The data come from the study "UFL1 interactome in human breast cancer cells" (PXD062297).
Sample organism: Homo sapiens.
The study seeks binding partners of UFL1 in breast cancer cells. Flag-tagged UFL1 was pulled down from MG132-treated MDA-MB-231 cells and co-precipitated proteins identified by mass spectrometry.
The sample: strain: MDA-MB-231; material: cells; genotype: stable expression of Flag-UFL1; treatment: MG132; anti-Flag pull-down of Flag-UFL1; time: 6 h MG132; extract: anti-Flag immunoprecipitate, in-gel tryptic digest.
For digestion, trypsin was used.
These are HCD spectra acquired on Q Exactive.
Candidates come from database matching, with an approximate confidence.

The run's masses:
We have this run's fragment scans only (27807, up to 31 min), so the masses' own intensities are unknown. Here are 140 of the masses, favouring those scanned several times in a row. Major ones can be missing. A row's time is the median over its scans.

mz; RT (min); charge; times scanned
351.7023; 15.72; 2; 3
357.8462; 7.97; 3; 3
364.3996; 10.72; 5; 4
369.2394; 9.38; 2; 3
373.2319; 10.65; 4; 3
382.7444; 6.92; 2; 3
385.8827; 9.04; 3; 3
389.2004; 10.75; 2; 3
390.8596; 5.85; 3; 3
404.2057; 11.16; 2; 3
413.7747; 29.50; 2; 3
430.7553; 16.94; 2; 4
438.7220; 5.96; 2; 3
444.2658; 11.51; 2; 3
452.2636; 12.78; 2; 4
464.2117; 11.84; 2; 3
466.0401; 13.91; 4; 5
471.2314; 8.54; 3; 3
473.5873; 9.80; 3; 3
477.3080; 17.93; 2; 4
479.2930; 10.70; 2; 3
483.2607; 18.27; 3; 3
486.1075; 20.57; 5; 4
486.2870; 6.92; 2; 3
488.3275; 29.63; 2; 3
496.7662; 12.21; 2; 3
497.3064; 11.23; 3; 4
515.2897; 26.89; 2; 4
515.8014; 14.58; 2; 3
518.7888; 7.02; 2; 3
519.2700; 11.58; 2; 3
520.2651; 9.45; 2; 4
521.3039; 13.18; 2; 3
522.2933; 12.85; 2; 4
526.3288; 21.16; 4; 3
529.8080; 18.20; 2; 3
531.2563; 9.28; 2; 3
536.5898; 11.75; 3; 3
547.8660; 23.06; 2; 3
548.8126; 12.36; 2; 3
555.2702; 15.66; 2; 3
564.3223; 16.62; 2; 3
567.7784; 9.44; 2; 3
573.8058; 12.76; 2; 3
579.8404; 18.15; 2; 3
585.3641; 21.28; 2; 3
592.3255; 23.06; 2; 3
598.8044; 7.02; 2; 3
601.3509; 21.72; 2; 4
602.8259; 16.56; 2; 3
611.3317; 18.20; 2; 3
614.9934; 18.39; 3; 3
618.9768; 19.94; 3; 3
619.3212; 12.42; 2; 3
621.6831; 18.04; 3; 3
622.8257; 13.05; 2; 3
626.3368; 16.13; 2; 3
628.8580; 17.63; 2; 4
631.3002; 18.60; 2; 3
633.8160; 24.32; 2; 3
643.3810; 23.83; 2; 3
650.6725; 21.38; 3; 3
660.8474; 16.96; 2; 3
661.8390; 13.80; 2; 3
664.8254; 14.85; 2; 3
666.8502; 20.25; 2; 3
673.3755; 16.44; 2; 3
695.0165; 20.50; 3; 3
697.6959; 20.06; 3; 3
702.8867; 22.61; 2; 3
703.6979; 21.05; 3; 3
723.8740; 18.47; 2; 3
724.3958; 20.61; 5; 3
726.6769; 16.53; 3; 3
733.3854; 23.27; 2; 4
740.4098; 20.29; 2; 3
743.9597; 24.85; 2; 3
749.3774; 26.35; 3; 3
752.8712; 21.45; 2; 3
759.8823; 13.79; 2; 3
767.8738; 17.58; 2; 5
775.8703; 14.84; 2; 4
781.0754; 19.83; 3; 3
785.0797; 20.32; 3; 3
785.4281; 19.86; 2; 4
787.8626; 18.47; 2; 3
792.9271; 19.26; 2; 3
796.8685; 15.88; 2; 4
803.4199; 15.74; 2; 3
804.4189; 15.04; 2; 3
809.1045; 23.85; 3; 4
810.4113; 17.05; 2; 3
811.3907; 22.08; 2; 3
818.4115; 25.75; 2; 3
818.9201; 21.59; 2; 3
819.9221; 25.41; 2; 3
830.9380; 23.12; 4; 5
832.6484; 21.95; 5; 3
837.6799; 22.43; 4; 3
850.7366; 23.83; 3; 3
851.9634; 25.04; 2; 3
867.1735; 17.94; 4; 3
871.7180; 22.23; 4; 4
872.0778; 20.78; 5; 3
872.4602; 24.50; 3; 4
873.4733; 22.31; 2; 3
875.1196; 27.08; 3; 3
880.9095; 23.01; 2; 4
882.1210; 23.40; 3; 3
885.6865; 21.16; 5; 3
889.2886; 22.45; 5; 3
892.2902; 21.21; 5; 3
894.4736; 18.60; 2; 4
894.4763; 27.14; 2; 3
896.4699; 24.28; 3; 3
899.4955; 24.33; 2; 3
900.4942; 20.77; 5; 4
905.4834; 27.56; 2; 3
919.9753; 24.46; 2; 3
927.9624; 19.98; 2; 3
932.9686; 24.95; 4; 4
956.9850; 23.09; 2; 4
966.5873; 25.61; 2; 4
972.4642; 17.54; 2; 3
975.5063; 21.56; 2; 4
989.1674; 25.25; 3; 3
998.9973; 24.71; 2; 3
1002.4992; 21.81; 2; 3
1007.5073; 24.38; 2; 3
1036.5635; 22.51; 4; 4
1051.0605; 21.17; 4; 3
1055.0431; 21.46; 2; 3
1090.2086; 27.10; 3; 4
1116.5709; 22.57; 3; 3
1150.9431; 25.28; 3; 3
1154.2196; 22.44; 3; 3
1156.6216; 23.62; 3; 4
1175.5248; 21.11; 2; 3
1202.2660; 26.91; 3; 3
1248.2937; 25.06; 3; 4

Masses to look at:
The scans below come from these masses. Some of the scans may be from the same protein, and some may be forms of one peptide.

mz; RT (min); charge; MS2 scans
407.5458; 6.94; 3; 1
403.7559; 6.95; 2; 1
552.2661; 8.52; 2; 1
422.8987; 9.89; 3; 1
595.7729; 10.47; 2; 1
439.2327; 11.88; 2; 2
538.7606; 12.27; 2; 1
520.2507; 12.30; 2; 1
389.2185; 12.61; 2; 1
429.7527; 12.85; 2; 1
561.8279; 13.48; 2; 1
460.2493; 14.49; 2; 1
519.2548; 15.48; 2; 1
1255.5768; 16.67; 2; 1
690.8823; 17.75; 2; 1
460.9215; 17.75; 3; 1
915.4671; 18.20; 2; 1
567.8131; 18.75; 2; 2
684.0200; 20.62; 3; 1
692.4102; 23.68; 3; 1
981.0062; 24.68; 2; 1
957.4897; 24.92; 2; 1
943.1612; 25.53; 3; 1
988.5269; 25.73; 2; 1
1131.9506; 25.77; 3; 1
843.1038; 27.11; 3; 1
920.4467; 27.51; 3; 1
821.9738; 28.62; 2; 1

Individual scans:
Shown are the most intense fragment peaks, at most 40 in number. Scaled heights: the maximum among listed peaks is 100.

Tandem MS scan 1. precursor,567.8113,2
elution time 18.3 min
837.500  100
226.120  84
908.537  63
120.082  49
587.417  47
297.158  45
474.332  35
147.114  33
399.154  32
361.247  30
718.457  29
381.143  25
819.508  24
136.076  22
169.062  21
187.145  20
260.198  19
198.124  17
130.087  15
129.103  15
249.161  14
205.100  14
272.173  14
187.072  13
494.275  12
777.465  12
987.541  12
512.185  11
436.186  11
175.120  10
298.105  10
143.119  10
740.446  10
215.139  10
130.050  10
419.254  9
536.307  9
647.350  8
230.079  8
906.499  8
Matched peaks: [(147.114, "y(1) +K"), (260.198, "y(2) +L"), (361.247, "y(3) +T"), (474.332, "y(4) +L"), (587.417, "y(5) +I"), (718.457, "y(6) +M"), (819.508, "y(7) +T"), (187.072, "b(2) +EG"), (129.103, "y(1)-18"), (130.087, "y(1)-17"), (169.062, "b(2)-18"), (298.105, "b(3)-18"), (399.154, "b(4)-18")]
Proposed sequence: EGETMILTLK
Reliability: 0.99
Alternatives: none

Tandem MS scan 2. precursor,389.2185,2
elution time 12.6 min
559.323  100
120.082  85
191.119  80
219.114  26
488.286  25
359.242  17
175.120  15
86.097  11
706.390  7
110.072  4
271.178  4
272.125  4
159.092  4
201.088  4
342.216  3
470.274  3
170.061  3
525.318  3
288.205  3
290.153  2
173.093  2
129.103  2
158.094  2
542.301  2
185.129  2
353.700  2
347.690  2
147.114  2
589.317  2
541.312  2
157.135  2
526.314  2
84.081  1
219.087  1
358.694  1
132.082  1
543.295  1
Matched peaks: [(175.120, "y(1) +R"), (288.205, "y(2) +L"), (359.242, "y(3) +A"), (488.286, "y(4) +E"), (559.323, "y(5) +A"), (706.390, "y(6) +F"), (353.700, "y(6)^2"), (219.114, "b(2) +AF"), (290.153, "b(3) +A"), (158.094, "y(1)-17"), (271.178, "y(2)-17"), (342.216, "y(3)-17"), (470.274, "y(4)-18"), (541.312, "y(5)-18"), (542.301, "y(5)-17"), (191.119, "a(2)"), (157.135, "internal-AL-28"), (173.093, "internal-AE-28"), (185.129, "internal-AL"), (201.088, "internal-AE"), (272.125, "internal-AEA"), (86.097, "imm. L/I"), (120.082, "imm. F")]
Proposed sequence: AFAEALR
Reliability: 0.99
Alternatives: none

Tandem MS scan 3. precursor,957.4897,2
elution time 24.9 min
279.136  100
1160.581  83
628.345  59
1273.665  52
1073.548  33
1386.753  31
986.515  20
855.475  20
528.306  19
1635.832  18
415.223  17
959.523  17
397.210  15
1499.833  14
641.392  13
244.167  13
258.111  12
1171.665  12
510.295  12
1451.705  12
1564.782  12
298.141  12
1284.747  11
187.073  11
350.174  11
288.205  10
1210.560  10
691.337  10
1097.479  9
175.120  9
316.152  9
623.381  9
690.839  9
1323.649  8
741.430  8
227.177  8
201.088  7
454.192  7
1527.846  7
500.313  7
Matched peaks: [(279.136, "y(2) +PY"), (350.174, "y(3) +A"), (1097.479, "b(10)"), (1210.560, "b(11) +I"), (1323.649, "b(12) +L"), (690.839, "b(13)^2 +G"), (1451.705, "b(14) +A"), (1564.782, "b(15) +L"), (1635.832, "b(16) +A"), (298.141, "internal-DSI-18"), (316.152, "internal-DSI"), (691.337, "b(13)^2 isotope")]
Proposed sequence: NLNPHSTMDSILGALAPY
Reliability: 0.85
Alternatives: something else 0.15

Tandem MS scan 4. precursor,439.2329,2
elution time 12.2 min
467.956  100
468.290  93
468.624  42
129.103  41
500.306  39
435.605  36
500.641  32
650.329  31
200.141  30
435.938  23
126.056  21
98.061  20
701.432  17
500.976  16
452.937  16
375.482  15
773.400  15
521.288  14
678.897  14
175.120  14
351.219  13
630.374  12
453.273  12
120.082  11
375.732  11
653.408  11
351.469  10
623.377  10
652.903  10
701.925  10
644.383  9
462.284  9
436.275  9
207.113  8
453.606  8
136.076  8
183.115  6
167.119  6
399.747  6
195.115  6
Matched peaks: [(175.120, "y(1) +R"), (521.288, "y(4) +QFA"), (650.329, "y(5) +E"), (200.141, "a(2)"), (120.082, "imm. F")]
Proposed sequence: NLEQFAR
Reliability: 0.90
Alternatives: none

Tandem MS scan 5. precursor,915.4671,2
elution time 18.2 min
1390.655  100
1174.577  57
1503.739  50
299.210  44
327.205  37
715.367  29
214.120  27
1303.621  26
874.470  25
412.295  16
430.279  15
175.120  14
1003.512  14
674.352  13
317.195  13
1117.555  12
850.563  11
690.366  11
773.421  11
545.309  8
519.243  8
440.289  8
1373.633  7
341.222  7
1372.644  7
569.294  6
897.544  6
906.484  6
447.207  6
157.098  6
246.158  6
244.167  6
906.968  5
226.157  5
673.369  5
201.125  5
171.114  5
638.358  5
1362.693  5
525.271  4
Matched peaks: [(175.120, "y(1) +R"), (246.158, "y(2) +A"), (317.195, "y(3) +A"), (430.279, "y(4) +I"), (545.309, "y(5) +D"), (674.352, "y(6) +E"), (773.421, "y(7) +V"), (874.470, "y(8) +T"), (1003.512, "y(9) +E"), (1117.555, "y(10) +N"), (1174.577, "y(11) +G"), (1303.621, "y(12) +E"), (1390.655, "y(13) +S"), (1503.739, "y(14) +I"), (157.098, "b(2) +GV"), (214.120, "b(3) +G"), (327.205, "b(4) +I"), (440.289, "b(5) +I"), (1372.644, "y(13)-18"), (1373.633, "y(13)-17"), (638.358, "b(7)-18"), (299.210, "a(4)"), (412.295, "a(5)"), (171.114, "internal-GI"), (201.125, "internal-IS")]
Proposed sequence: GVGIISEGNETVEDIAAR
Reliability: 0.99
Alternatives: none

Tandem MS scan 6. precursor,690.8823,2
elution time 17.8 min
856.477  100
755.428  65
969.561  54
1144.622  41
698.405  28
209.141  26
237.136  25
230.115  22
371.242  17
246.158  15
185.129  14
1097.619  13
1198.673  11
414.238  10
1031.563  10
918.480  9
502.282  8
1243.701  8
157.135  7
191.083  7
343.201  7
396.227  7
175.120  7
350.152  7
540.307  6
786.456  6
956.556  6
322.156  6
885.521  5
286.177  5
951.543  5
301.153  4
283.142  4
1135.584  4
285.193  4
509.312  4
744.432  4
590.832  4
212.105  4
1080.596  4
Matched peaks: [(175.120, "y(1) +R"), (246.158, "y(2) +A"), (786.456, "y(8)"), (885.521, "y(9) +V"), (956.556, "y(10) +A"), (1144.622, "y(12) +GM"), (1243.701, "y(13) +V"), (237.136, "b(2) +HV"), (209.141, "a(2)")]
Proposed sequence: HVGMAVAGLLADAR
Reliability: 0.90
Alternatives: none

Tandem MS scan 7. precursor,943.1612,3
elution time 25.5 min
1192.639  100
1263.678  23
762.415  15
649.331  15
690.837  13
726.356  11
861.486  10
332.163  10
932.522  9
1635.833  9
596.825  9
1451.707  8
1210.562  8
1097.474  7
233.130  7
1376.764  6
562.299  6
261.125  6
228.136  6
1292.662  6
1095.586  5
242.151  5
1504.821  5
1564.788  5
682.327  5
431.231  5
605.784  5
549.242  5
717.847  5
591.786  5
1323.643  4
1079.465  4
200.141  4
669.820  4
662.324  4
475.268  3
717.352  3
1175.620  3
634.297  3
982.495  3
Compared with scan 3, the neutral mass is about 913.50 Da heavier. Shared peaks include scan 3's b(10), b(11), b(12), b(13)^2, b(14), b(15) and b(16). Moved by the same mass: scan 3's y(2) to 1192.639 (y(11) here), y(3) to 1263.678 (y(12) here).
Matched peaks: [(475.268, "y(4)"), (562.299, "y(5) +S"), (649.331, "y(6) +S"), (762.415, "y(7) +L"), (861.486, "y(8) +V"), (932.522, "y(9) +A"), (1095.586, "y(10) +Y"), (1192.639, "y(11) +P"), (596.825, "y(11)^2"), (1263.678, "y(12) +A"), (1376.764, "y(13) +L"), (1504.821, "y(15) +GA"), (228.136, "b(2) +NL"), (332.163, "b(6)^2"), (1097.474, "b(10)"), (549.242, "b(10)^2"), (1210.562, "b(11) +I"), (605.784, "b(11)^2"), (1323.643, "b(12) +L"), (662.324, "b(12)^2"), (690.837, "b(13)^2 +G"), (1451.707, "b(14) +A"), (726.356, "b(14)^2"), (1564.788, "b(15) +L"), (1635.833, "b(16) +A"), (1175.620, "y(11)-17"), (1079.465, "b(10)-18"), (682.327, "b(13)-17^2"), (717.352, "b(14)-18^2"), (717.847, "b(14)-17^2"), (200.141, "a(2)"), (233.130, "internal-PY-28"), (242.151, "internal-LGA"), (261.125, "internal-PY"), (431.231, "internal-PYAV")]
Proposed sequence: NLNPHSTMDSILGALAPYAVLSSSNVR
Reliability: 0.99
Alternatives: none

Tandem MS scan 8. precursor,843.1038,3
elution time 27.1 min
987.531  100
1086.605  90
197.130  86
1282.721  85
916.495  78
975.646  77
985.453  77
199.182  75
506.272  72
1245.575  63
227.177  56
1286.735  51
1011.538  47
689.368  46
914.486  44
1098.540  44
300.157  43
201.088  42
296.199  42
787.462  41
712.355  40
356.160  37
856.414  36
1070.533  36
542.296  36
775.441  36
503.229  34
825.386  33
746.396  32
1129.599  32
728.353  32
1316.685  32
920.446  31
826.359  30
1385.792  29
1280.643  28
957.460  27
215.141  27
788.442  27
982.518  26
Matched peaks: [(542.296, "y(5)"), (689.368, "y(6) +F"), (788.442, "y(7) +V"), (916.495, "y(9) +GA"), (987.531, "y(10) +A"), (1086.605, "y(11) +V"), (1282.721, "y(13) +PV"), (227.177, "b(2) +IL"), (728.353, "b(7)"), (856.414, "b(8) +Q"), (985.453, "b(9) +E"), (1098.540, "b(10) +L"), (1245.575, "b(11) +M(ox)"), (199.182, "a(2)"), (957.460, "a(9)"), (197.130, "internal-PV"), (201.088, "internal-EA"), (215.141, "internal-TL"), (296.199, "internal-PVV")]
Proposed sequence: ILDDEAAQELM(ox)PVVAGAVFTLTAH
Reliability: 0.99
Alternatives: none

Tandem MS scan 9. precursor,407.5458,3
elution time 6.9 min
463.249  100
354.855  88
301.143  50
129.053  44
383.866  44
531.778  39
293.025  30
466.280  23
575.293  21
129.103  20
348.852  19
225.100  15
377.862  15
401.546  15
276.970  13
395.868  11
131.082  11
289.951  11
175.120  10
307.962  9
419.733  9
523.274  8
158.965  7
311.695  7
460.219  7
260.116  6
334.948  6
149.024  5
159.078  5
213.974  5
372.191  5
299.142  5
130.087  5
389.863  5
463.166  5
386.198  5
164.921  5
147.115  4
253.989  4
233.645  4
Matched peaks: [(175.120, "y(1) +R"), (466.280, "y(4) +PPP"), (233.645, "y(4)^2"), (311.695, "y(5)^2 +R"), (419.733, "y(7)^2 +SE"), (463.249, "y(8)^2 +S"), (531.778, "y(9)^2 +H"), (354.855, "y(9)^3"), (575.293, "y(10)^2 +S"), (383.866, "y(10)^3"), (159.078, "b(2) +AS"), (131.082, "a(2)"), (401.546, "p-18^3"), (460.219, "internal-SSER")]
Proposed sequence: ASHSSERPPPR
Reliability: 0.99
Alternatives: none

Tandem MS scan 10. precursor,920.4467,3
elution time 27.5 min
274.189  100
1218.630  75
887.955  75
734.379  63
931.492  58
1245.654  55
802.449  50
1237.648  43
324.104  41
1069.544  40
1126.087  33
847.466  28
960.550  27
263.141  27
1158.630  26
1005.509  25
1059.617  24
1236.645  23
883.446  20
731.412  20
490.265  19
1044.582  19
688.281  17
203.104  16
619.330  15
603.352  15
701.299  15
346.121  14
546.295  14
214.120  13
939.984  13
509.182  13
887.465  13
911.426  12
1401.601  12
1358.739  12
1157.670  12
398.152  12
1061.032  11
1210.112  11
Matched peaks: [(274.189, "y(2) +VR"), (490.265, "y(4) +TD"), (603.352, "y(5) +I"), (731.412, "y(6) +Q"), (802.449, "y(7) +A"), (931.492, "y(8) +E"), (1044.582, "y(9) +L"), (1158.630, "y(10) +N"), (1245.654, "y(11) +S"), (1358.739, "y(12) +I"), (883.446, "y(15)^2 +QE(na)Q"), (939.984, "y(16)^2 +I"), (1005.509, "y(17)^2 +M"), (1069.544, "y(18)^2 +Q"), (1126.087, "y(19)^2 +L"), (1218.630, "y(21)^2 +GQ"), (324.104, "b(2) +YC(cam)"), (509.182, "b(4) +GQ"), (1401.601, "b(11)"), (1061.032, "y(18)-17^2"), (1210.112, "y(21)-17^2"), (346.121, "internal-C(cam)GQ")]
Proposed sequence: YC(cam)GQLQMIQEQISNLEAQITDVR with a sodium ion in place of a proton (+21.982 Da) (unlocalised)
Reliability: 0.90
Alternatives: none

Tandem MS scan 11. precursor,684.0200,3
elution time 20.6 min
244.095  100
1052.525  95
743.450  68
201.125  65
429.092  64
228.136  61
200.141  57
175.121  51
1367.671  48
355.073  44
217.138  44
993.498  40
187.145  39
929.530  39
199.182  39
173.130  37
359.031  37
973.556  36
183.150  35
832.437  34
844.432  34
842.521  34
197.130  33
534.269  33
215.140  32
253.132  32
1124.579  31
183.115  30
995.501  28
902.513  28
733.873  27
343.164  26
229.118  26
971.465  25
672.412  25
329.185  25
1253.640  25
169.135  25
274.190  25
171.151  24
Matched peaks: [(534.269, "y(4)"), (832.437, "y(7) +NAL"), (995.501, "y(8) +Y"), (1052.525, "y(9) +G"), (1367.671, "y(12) +DSL"), (733.873, "y(13)^2 +V"), (244.095, "b(3) +GAD"), (343.164, "internal-DLN")]
Proposed sequence: GADLNLVDSLGYNALHYSK
Reliability: 0.90
Alternatives: none

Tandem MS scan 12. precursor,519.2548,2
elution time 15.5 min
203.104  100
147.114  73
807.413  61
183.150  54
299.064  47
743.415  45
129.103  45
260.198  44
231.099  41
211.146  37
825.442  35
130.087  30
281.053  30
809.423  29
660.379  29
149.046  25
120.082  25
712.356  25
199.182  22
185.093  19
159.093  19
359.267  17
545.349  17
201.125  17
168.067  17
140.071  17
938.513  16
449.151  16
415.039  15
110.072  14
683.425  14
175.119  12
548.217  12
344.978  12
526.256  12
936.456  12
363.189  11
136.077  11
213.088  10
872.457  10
Matched peaks: [(147.114, "y(1) +K"), (260.198, "y(2) +L"), (359.267, "y(3) +V"), (545.349, "y(4) +W"), (660.379, "y(5) +D"), (807.413, "y(6) +M(ox)"), (936.456, "y(7) +E"), (231.099, "b(2) +TE"), (129.103, "y(1)-18"), (130.087, "y(1)-17"), (743.415, "y(6)-64"), (872.457, "y(7)-64"), (213.088, "b(2)-18"), (203.104, "a(2)"), (449.151, "internal-M(ox)DW"), (159.093, "imm. W")]
Proposed sequence: TEM(ox)DWVLK
Reliability: 0.99
Alternatives: none

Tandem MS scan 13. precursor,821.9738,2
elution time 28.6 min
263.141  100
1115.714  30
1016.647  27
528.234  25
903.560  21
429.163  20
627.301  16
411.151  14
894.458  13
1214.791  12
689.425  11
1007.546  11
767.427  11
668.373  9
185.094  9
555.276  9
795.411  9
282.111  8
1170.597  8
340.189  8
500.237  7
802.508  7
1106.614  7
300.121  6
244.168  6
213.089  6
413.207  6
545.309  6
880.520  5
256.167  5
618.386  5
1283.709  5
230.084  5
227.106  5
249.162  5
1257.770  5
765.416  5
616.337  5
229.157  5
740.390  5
Matched peaks: [(618.386, "y(6)"), (689.425, "y(7) +A"), (802.508, "y(8) +L"), (903.560, "y(9) +T"), (1016.647, "y(10) +I"), (1115.714, "y(11) +V"), (1214.791, "y(12) +V"), (213.089, "b(2) +DP"), (300.121, "b(3) +S"), (429.163, "b(4) +E"), (528.234, "b(5) +V"), (627.301, "b(6) +V"), (740.390, "b(7) +I"), (282.111, "b(3)-18"), (411.151, "b(4)-18"), (1007.546, "b(10)-18"), (185.094, "a(2)"), (500.237, "a(5)"), (413.207, "internal-PSEV")]
Proposed sequence: DPSEVVITLATSLGLK
Reliability: 0.99
Alternatives: none

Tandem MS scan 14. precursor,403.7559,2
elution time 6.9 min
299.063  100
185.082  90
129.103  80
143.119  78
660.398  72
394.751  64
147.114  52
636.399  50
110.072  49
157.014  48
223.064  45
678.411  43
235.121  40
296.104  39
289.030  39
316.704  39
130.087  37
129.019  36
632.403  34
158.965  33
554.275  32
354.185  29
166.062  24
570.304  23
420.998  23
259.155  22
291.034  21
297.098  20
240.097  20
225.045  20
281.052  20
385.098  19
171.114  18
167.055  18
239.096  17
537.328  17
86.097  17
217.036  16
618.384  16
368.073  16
Matched peaks: [(147.114, "y(1) +K"), (537.328, "y(4) +RPH"), (636.399, "y(5) +V"), (171.114, "b(2) +GL"), (660.398, "b(6)"), (129.103, "y(1)-18"), (130.087, "y(1)-17"), (143.119, "a(2)"), (632.403, "a(6)"), (394.751, "p-18^2"), (86.097, "imm. L/I"), (110.072, "imm. H")]
Proposed sequence: GLVRPHK
Reliability: 0.95
Alternatives: none

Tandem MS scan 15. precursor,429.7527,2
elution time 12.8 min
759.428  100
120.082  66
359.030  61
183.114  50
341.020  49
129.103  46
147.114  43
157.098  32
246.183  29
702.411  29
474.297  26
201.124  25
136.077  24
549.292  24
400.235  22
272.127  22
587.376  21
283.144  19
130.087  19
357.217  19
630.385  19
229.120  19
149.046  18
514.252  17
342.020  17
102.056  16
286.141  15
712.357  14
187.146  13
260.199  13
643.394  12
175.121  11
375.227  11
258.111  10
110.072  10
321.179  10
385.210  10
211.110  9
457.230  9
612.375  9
Matched peaks: [(147.114, "y(1) +K"), (246.183, "y(2) +V"), (375.227, "y(3) +E"), (474.297, "y(4) +V"), (587.376, "y(5) +L"), (702.411, "y(6) +D"), (759.428, "y(7) +G"), (157.098, "b(2) +VG"), (272.127, "b(3) +D"), (385.210, "b(4) +L"), (130.087, "y(1)-17"), (357.217, "y(3)-18"), (129.103, "a(2)"), (201.124, "internal-DL-28"), (229.120, "internal-DL"), (286.141, "internal-GDL"), (457.230, "internal-DLVE"), (102.056, "imm. E")]
Proposed sequence: VGDLVEVK
Reliability: 0.50
Alternatives: VGDIVEVK 0.50

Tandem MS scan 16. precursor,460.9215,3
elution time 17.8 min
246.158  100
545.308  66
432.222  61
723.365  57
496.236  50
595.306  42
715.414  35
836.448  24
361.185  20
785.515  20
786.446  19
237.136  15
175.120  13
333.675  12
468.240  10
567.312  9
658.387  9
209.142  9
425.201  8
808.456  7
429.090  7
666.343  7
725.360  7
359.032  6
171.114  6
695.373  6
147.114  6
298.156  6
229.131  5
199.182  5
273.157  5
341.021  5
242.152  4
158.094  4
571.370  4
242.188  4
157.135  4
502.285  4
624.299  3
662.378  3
The same neutral mass as scan 6, at another charge and at about the same time. The peaks in common include scan 6's b(2), y(1), y(2) and y(8).
Matched peaks: [(175.120, "y(1) +R"), (246.158, "y(2) +A"), (361.185, "y(3) +D"), (432.222, "y(4) +A"), (545.308, "y(5) +L"), (273.157, "y(5)^2"), (658.387, "y(6) +L"), (715.414, "y(7) +G"), (786.446, "y(8) +A"), (237.136, "b(2) +HV"), (425.201, "b(4) +GM"), (496.236, "b(5) +A"), (595.306, "b(6) +V"), (298.156, "b(6)^2"), (666.343, "b(7) +A"), (333.675, "b(7)^2"), (723.365, "b(8) +G"), (836.448, "b(9) +L"), (158.094, "y(1)-17"), (229.131, "y(2)-17"), (209.142, "a(2)"), (468.240, "a(5)"), (567.312, "a(6)"), (695.373, "a(8)"), (808.456, "a(9)"), (171.114, "internal-AV"), (242.152, "internal-AVA")]
Proposed sequence: HVGMAVAGLLADAR
Reliability: 0.99
Alternatives: none

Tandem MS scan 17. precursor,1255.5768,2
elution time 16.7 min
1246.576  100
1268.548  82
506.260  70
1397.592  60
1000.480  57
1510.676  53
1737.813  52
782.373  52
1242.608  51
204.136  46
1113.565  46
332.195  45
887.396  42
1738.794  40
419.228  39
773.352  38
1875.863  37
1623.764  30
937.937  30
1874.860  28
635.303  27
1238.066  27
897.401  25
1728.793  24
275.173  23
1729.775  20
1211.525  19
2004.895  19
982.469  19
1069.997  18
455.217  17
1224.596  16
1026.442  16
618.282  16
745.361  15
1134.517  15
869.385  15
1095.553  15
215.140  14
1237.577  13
Matched peaks: [(204.136, "y(2) +GK"), (275.173, "y(3) +A"), (332.195, "y(4) +G"), (419.228, "y(5) +S"), (506.260, "y(6) +S"), (635.303, "y(7) +E"), (782.373, "y(8) +F"), (897.401, "y(9) +D"), (1026.442, "y(10) +E"), (1211.525, "y(12) +GQ"), (1268.548, "y(13) +G"), (1397.592, "y(14) +E"), (1510.676, "y(15) +L"), (1623.764, "y(16) +L"), (1737.813, "y(17) +N"), (1874.860, "y(18) +H"), (937.937, "y(18)^2"), (1069.997, "y(20)^2 +TY"), (1134.517, "y(21)^2 +E"), (773.352, "b(6)"), (887.396, "b(7) +N"), (1000.480, "b(8) +L"), (1113.565, "b(9) +L"), (1242.608, "b(10) +E"), (1728.793, "b(15)"), (1875.863, "b(16) +F"), (2004.895, "b(17) +E"), (455.217, "b(4)-18"), (618.282, "b(5)-18"), (869.385, "b(7)-18"), (982.469, "b(8)-18"), (1095.553, "b(9)-18"), (1224.596, "b(10)-18"), (215.140, "a(2)"), (745.361, "a(6)"), (1246.576, "p-18^2")]
Proposed sequence: EIETYHNLLEGGQEDFESSGAGK
Reliability: 0.99
Alternatives: none

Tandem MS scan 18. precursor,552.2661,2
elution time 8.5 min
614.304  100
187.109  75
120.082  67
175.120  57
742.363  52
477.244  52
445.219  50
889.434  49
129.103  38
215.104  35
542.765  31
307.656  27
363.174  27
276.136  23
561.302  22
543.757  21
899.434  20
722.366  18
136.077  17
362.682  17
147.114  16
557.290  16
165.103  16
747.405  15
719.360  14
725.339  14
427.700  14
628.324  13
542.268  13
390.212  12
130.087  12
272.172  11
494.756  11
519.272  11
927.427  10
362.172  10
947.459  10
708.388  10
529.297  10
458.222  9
Matched peaks: [(175.120, "y(1) +R"), (390.212, "y(3) +QS"), (477.244, "y(4) +S"), (614.304, "y(5) +H"), (307.656, "y(5)^2"), (742.363, "y(6) +Q"), (889.434, "y(7) +F"), (445.219, "y(7)^2"), (494.756, "y(8)^2 +V"), (215.104, "b(2) +DV"), (362.172, "b(3) +F"), (725.339, "y(6)-17"), (362.682, "y(6)-18^2"), (363.174, "y(6)-17^2"), (187.109, "a(2)"), (543.757, "p-17^2"), (276.136, "internal-FQ"), (120.082, "imm. F")]
Proposed sequence: DVFQHSQSR
Reliability: 0.99
Alternatives: none

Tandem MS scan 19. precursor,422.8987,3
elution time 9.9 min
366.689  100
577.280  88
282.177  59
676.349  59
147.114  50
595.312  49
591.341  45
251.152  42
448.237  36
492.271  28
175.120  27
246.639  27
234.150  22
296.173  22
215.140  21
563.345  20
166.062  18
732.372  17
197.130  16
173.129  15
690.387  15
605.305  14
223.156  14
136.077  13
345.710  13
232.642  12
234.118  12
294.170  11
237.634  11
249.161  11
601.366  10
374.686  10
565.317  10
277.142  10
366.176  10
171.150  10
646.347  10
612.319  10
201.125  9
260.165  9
Matched peaks: [(175.120, "y(1) +R"), (448.237, "y(3) +C(cam)L"), (577.280, "y(4) +E"), (676.349, "y(5) +V"), (565.317, "y(9)^2"), (294.170, "b(2) +HR"), (492.271, "b(4) +PT"), (246.639, "b(4)^2"), (591.341, "b(5) +V"), (296.173, "b(5)^2"), (345.710, "b(6)^2 +V"), (277.142, "b(2)-17"), (237.634, "b(4)-18^2"), (563.345, "a(5)")]
Proposed sequence: HRPTVVEC(cam)LR
Reliability: 0.99
Alternatives: none

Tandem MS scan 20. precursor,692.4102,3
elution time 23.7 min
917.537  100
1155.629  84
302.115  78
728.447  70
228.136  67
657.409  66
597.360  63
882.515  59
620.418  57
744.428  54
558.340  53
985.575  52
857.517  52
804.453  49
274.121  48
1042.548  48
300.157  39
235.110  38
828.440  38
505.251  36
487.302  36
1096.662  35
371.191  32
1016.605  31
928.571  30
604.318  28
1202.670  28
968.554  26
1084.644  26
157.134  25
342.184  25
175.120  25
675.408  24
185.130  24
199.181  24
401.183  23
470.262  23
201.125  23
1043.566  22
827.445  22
Matched peaks: [(175.120, "y(1) +R"), (487.302, "y(4) +AIQ"), (558.340, "y(5) +A"), (657.409, "y(6) +V"), (728.447, "y(7) +A"), (928.571, "y(9) +SL"), (1096.662, "y(11) +PA"), (597.360, "y(12)^2 +P"), (882.515, "b(8)"), (235.110, "a(2)"), (620.418, "internal-PLKPAL")]
Proposed sequence: DFPLKPALPPASLAVAAIQR
Reliability: 0.90
Alternatives: none

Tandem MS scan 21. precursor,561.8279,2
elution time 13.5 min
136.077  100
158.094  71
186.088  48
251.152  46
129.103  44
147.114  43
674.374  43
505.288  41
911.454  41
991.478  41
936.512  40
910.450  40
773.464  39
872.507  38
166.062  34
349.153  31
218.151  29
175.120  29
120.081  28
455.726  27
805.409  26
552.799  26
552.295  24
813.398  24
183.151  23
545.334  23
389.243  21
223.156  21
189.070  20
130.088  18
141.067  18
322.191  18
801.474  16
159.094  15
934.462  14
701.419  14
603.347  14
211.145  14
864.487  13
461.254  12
Matched peaks: [(147.114, "y(1) +K"), (461.254, "y(3) +WQ"), (801.474, "y(6) +VLQ"), (872.507, "y(7) +A"), (505.288, "y(8)^2 +H"), (251.152, "b(2) +IH"), (322.191, "b(3) +A"), (129.103, "y(1)-18"), (130.088, "y(1)-17"), (223.156, "a(2)"), (159.094, "imm. W")]
Proposed sequence: IHAVLQWQK
Reliability: 0.99
Alternatives: none

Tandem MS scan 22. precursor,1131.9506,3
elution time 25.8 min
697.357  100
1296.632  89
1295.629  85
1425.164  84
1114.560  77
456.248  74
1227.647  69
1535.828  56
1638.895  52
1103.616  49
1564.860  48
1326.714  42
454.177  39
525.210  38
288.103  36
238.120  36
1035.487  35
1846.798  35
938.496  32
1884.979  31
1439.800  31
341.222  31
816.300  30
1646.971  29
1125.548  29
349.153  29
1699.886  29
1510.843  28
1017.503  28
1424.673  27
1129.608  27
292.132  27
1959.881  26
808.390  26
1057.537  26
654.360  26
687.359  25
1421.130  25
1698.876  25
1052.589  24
Matched peaks: [(654.360, "y(6)"), (1535.828, "y(15)"), (1698.876, "y(16) +Y"), (1884.979, "y(17) +W"), (1699.886, "y(16) isotope")]
Proposed sequence: ELTIVAGAVSNQLLVWYPATALADNKPVAPDR via the M+1 peak
Reliability: 0.35
Alternatives: ELTIVAGAVSN(deam)QLLVWYPATALADNKPVAPDR 0.10; something else 0.55

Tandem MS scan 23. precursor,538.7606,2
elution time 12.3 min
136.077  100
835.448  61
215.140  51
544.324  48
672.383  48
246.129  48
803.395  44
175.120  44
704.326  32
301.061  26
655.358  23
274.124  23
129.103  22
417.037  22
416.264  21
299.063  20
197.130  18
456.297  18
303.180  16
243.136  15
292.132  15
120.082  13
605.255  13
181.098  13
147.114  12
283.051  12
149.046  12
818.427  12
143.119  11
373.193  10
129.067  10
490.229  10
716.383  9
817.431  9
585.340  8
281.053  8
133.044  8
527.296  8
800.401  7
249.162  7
Matched peaks: [(175.120, "y(1) +R"), (490.229, "y(4) +EAD"), (605.255, "y(5) +D"), (704.326, "y(6) +V"), (803.395, "y(7) +V"), (274.124, "b(2) +C(cam)L"), (373.193, "b(3) +V"), (133.044, "a(1)"), (246.129, "a(2)")]
Proposed sequence: C(cam)LVVDEADR
Reliability: 0.99
Alternatives: none
Likely co-fragmented peptide: ELYQQLQR (2+), giving b(2) 243.136, y(2) 303.180, y(3) 416.264, y(4) 544.324, y(5) 672.383, y(6) 835.448

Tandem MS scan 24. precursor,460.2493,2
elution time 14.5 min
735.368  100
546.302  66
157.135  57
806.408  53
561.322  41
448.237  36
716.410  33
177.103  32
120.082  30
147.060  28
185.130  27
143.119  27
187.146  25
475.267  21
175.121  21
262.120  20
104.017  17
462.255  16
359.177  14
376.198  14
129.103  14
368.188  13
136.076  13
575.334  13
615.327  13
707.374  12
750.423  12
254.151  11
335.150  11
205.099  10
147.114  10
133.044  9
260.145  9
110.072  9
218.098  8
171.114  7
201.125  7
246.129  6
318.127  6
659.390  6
Matched peaks: [(175.121, "y(1) +R"), (335.150, "y(2) +C(cam)"), (448.237, "y(3) +L"), (561.322, "y(4) +L"), (735.368, "y(5) +C(pam)"), (368.188, "y(5)^2"), (806.408, "y(6) +A"), (185.130, "b(2) +LA"), (359.177, "b(3) +C(pam)"), (318.127, "y(2)-17"), (157.135, "a(2)"), (133.044, "imm. C(cam)")]
Proposed sequence: LAC(pam)LLC(cam)R
Reliability: 0.90
Alternatives: none

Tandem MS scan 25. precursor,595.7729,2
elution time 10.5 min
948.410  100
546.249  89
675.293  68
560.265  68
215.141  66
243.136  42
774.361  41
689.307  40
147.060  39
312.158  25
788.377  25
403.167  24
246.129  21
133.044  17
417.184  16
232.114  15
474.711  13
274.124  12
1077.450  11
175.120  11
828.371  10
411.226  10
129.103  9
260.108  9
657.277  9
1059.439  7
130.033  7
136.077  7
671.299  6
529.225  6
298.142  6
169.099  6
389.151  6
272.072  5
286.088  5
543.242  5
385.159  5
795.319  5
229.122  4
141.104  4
Matched peaks: [(175.120, "y(1) +R"), (546.249, "y(4) +PNC(cam)"), (675.293, "y(5) +E"), (774.361, "y(6) +V"), (948.410, "y(7) +C(pam)"), (474.711, "y(7)^2"), (1077.450, "y(8) +E"), (243.136, "b(2) +LE"), (417.184, "b(3) +C(pam)"), (529.225, "y(4)-17"), (657.277, "y(5)-18"), (1059.439, "y(8)-18"), (215.141, "a(2)"), (229.122, "internal-VE"), (246.129, "internal-C(pam)V-28"), (274.124, "internal-C(pam)V"), (385.159, "internal-EC(pam)V-18"), (403.167, "internal-EC(pam)V"), (133.044, "imm. C(cam)")]
Proposed sequence: LEC(pam)VEPNC(cam)R
Reliability: 0.90
Alternatives: none

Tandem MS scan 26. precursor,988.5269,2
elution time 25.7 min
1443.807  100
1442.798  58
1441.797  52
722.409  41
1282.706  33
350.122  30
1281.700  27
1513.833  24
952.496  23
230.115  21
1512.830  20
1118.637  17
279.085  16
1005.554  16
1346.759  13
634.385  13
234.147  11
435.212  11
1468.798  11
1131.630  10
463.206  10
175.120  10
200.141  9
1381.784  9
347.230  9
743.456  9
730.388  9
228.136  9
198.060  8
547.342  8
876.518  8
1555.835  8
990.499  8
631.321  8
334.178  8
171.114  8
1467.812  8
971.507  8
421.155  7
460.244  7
Matched peaks: [(234.147, "y(2) +SK"), (347.230, "y(3) +I"), (547.342, "y(5) +SI"), (634.385, "y(6) +S"), (876.518, "y(8) +EI"), (1005.554, "y(9) +E"), (1118.637, "y(10) +L"), (1281.700, "y(11) +Y"), (1467.812, "y(13) +SV"), (171.114, "b(2) +GI"), (334.178, "b(3) +Y"), (952.496, "b(9)-18"), (1282.706, "y(11) isotope")]
Proposed sequence: GIYSSSVYLEEISSIISK via the M+1 peak
Reliability: 0.90
Alternatives: none

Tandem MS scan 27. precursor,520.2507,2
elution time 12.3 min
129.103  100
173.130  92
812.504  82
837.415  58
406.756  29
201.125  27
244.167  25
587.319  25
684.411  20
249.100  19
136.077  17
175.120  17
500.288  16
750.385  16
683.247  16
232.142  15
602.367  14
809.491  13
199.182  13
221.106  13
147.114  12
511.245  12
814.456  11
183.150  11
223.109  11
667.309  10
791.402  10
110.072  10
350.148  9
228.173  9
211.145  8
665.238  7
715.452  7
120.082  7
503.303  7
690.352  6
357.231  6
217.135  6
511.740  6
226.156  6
Matched peaks: [(147.114, "y(1) +K"), (244.167, "y(2) +P"), (690.352, "y(6)"), (791.402, "y(7) +T"), (249.100, "b(2) +(pyro)-QH"), (350.148, "b(3) +T"), (683.247, "b(6) +SMD"), (129.103, "y(1)-18"), (226.156, "y(2)-18"), (665.238, "b(6)-18"), (221.106, "a(2)"), (511.245, "p-18^2"), (511.740, "p-17^2"), (110.072, "imm. H")]
Proposed sequence: (pyro)-QHTSMDLPK
Reliability: 0.99
Alternatives: none
Likely co-fragmented peptide: SLSYSPVER (2+), giving y(1) 175.120, b(2) 201.125, y(4) 500.288, y(5) 587.319, y(6) 750.385, y(7) 837.415

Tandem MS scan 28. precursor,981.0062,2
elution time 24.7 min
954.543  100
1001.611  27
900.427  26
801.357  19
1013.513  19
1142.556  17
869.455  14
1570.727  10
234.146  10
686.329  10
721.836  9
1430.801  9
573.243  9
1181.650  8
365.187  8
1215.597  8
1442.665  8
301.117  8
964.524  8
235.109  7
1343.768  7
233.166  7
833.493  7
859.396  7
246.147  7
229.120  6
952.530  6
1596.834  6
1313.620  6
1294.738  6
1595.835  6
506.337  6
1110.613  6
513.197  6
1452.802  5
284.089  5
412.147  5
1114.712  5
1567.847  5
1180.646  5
Matched peaks: nothing assigned
Proposed sequence: not identified

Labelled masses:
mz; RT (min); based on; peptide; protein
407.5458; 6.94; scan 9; ASHSSERPPPR; SEC16A
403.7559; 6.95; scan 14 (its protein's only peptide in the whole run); GLVRPHK; DDX56 (rests on one peptide)
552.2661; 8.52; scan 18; DVFQHSQSR; FAM120A
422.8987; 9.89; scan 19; HRPTVVEC(cam)LR; AP1G2
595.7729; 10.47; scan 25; LEC(pam)VEPNC(cam)R; RPL36AL (or a close relative)
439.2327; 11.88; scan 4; NLEQFAR; DDX24
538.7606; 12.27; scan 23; C(cam)LVVDEADR; DDX24
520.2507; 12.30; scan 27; (pyro)-QHTSMDLPK; RBM10
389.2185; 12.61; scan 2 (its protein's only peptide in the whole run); AFAEALR; NOD1 (rests on one peptide)
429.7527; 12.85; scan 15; VGDLVEVK (I or L uncertain); ATP1A1 (or a close relative)
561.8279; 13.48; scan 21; IHAVLQWQK; DDX24
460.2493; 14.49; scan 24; LAC(pam)LLC(cam)R; RBM10 (or a close relative)
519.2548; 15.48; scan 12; TEM(ox)DWVLK; HNRNPF
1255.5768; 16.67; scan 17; EIETYHNLLEGGQEDFESSGAGK; KRT9 (or a close relative), a contaminant
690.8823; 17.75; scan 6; HVGMAVAGLLADAR; PSMA3
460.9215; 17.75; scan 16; HVGMAVAGLLADAR; PSMA3
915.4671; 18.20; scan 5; GVGIISEGNETVEDIAAR; ATP1A1 (or a close relative)
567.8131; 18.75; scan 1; EGETMILTLK; SART1
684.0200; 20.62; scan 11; GADLNLVDSLGYNALHYSK; RAI14
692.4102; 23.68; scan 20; DFPLKPALPPASLAVAAIQR; PHRF1
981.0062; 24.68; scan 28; not assigned; -
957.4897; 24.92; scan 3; NLNPHSTMDSILGALAPY; RBM10
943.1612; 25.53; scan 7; NLNPHSTMDSILGALAPYAVLSSSNVR; RBM10
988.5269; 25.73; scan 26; GIYSSSVYLEEISSIISK via the M+1 peak; -
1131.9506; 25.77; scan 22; ELTIVAGAVSNQLLVWYPATALADNKPVAPDR via the M+1 peak (only a guess); WDR6, if the peptide is right
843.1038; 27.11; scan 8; ILDDEAAQELM(ox)PVVAGAVFTLTAH; NUP205
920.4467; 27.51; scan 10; YC(cam)GQLQMIQEQISNLEAQITDVR, carrying a sodium ion in place of a proton (+21.982 Da) at an undetermined site; KRT9 (or a close relative), a contaminant
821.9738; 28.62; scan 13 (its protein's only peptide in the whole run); DPSEVVITLATSLGLK; ZNFX1 (rests on one peptide)

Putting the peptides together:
- Scans 3, 7, 24 and 27: 4 peptides of RNA-binding protein 10 (RBM10, P98175). These scans cover residues 306-332, 707-715 and 759-765 of its 930 residues. 1 of the peptides could also come from a close relative.
- Scans 4, 21 and 23: 3 peptides of ATP-dependent RNA helicase DDX24 (DDX24, Q9GZR7). These scans cover residues 252-260, 467-475 and 629-635 of its 859 residues.
- Scans 5 and 15: 2 peptides of Sodium/potassium-transporting ATPase subunit alpha-1 (ATP1A1, P05023). These scans cover residues 187-194 and 630-647 of its 1023 residues. Each could also come from a close relative.
- Scans 10 and 17: 2 peptides of Keratin, type I cytoskeletal 9 (KRT9, P35527), a common contaminant. These scans cover residues 405-427 and 450-472 of its 623 residues.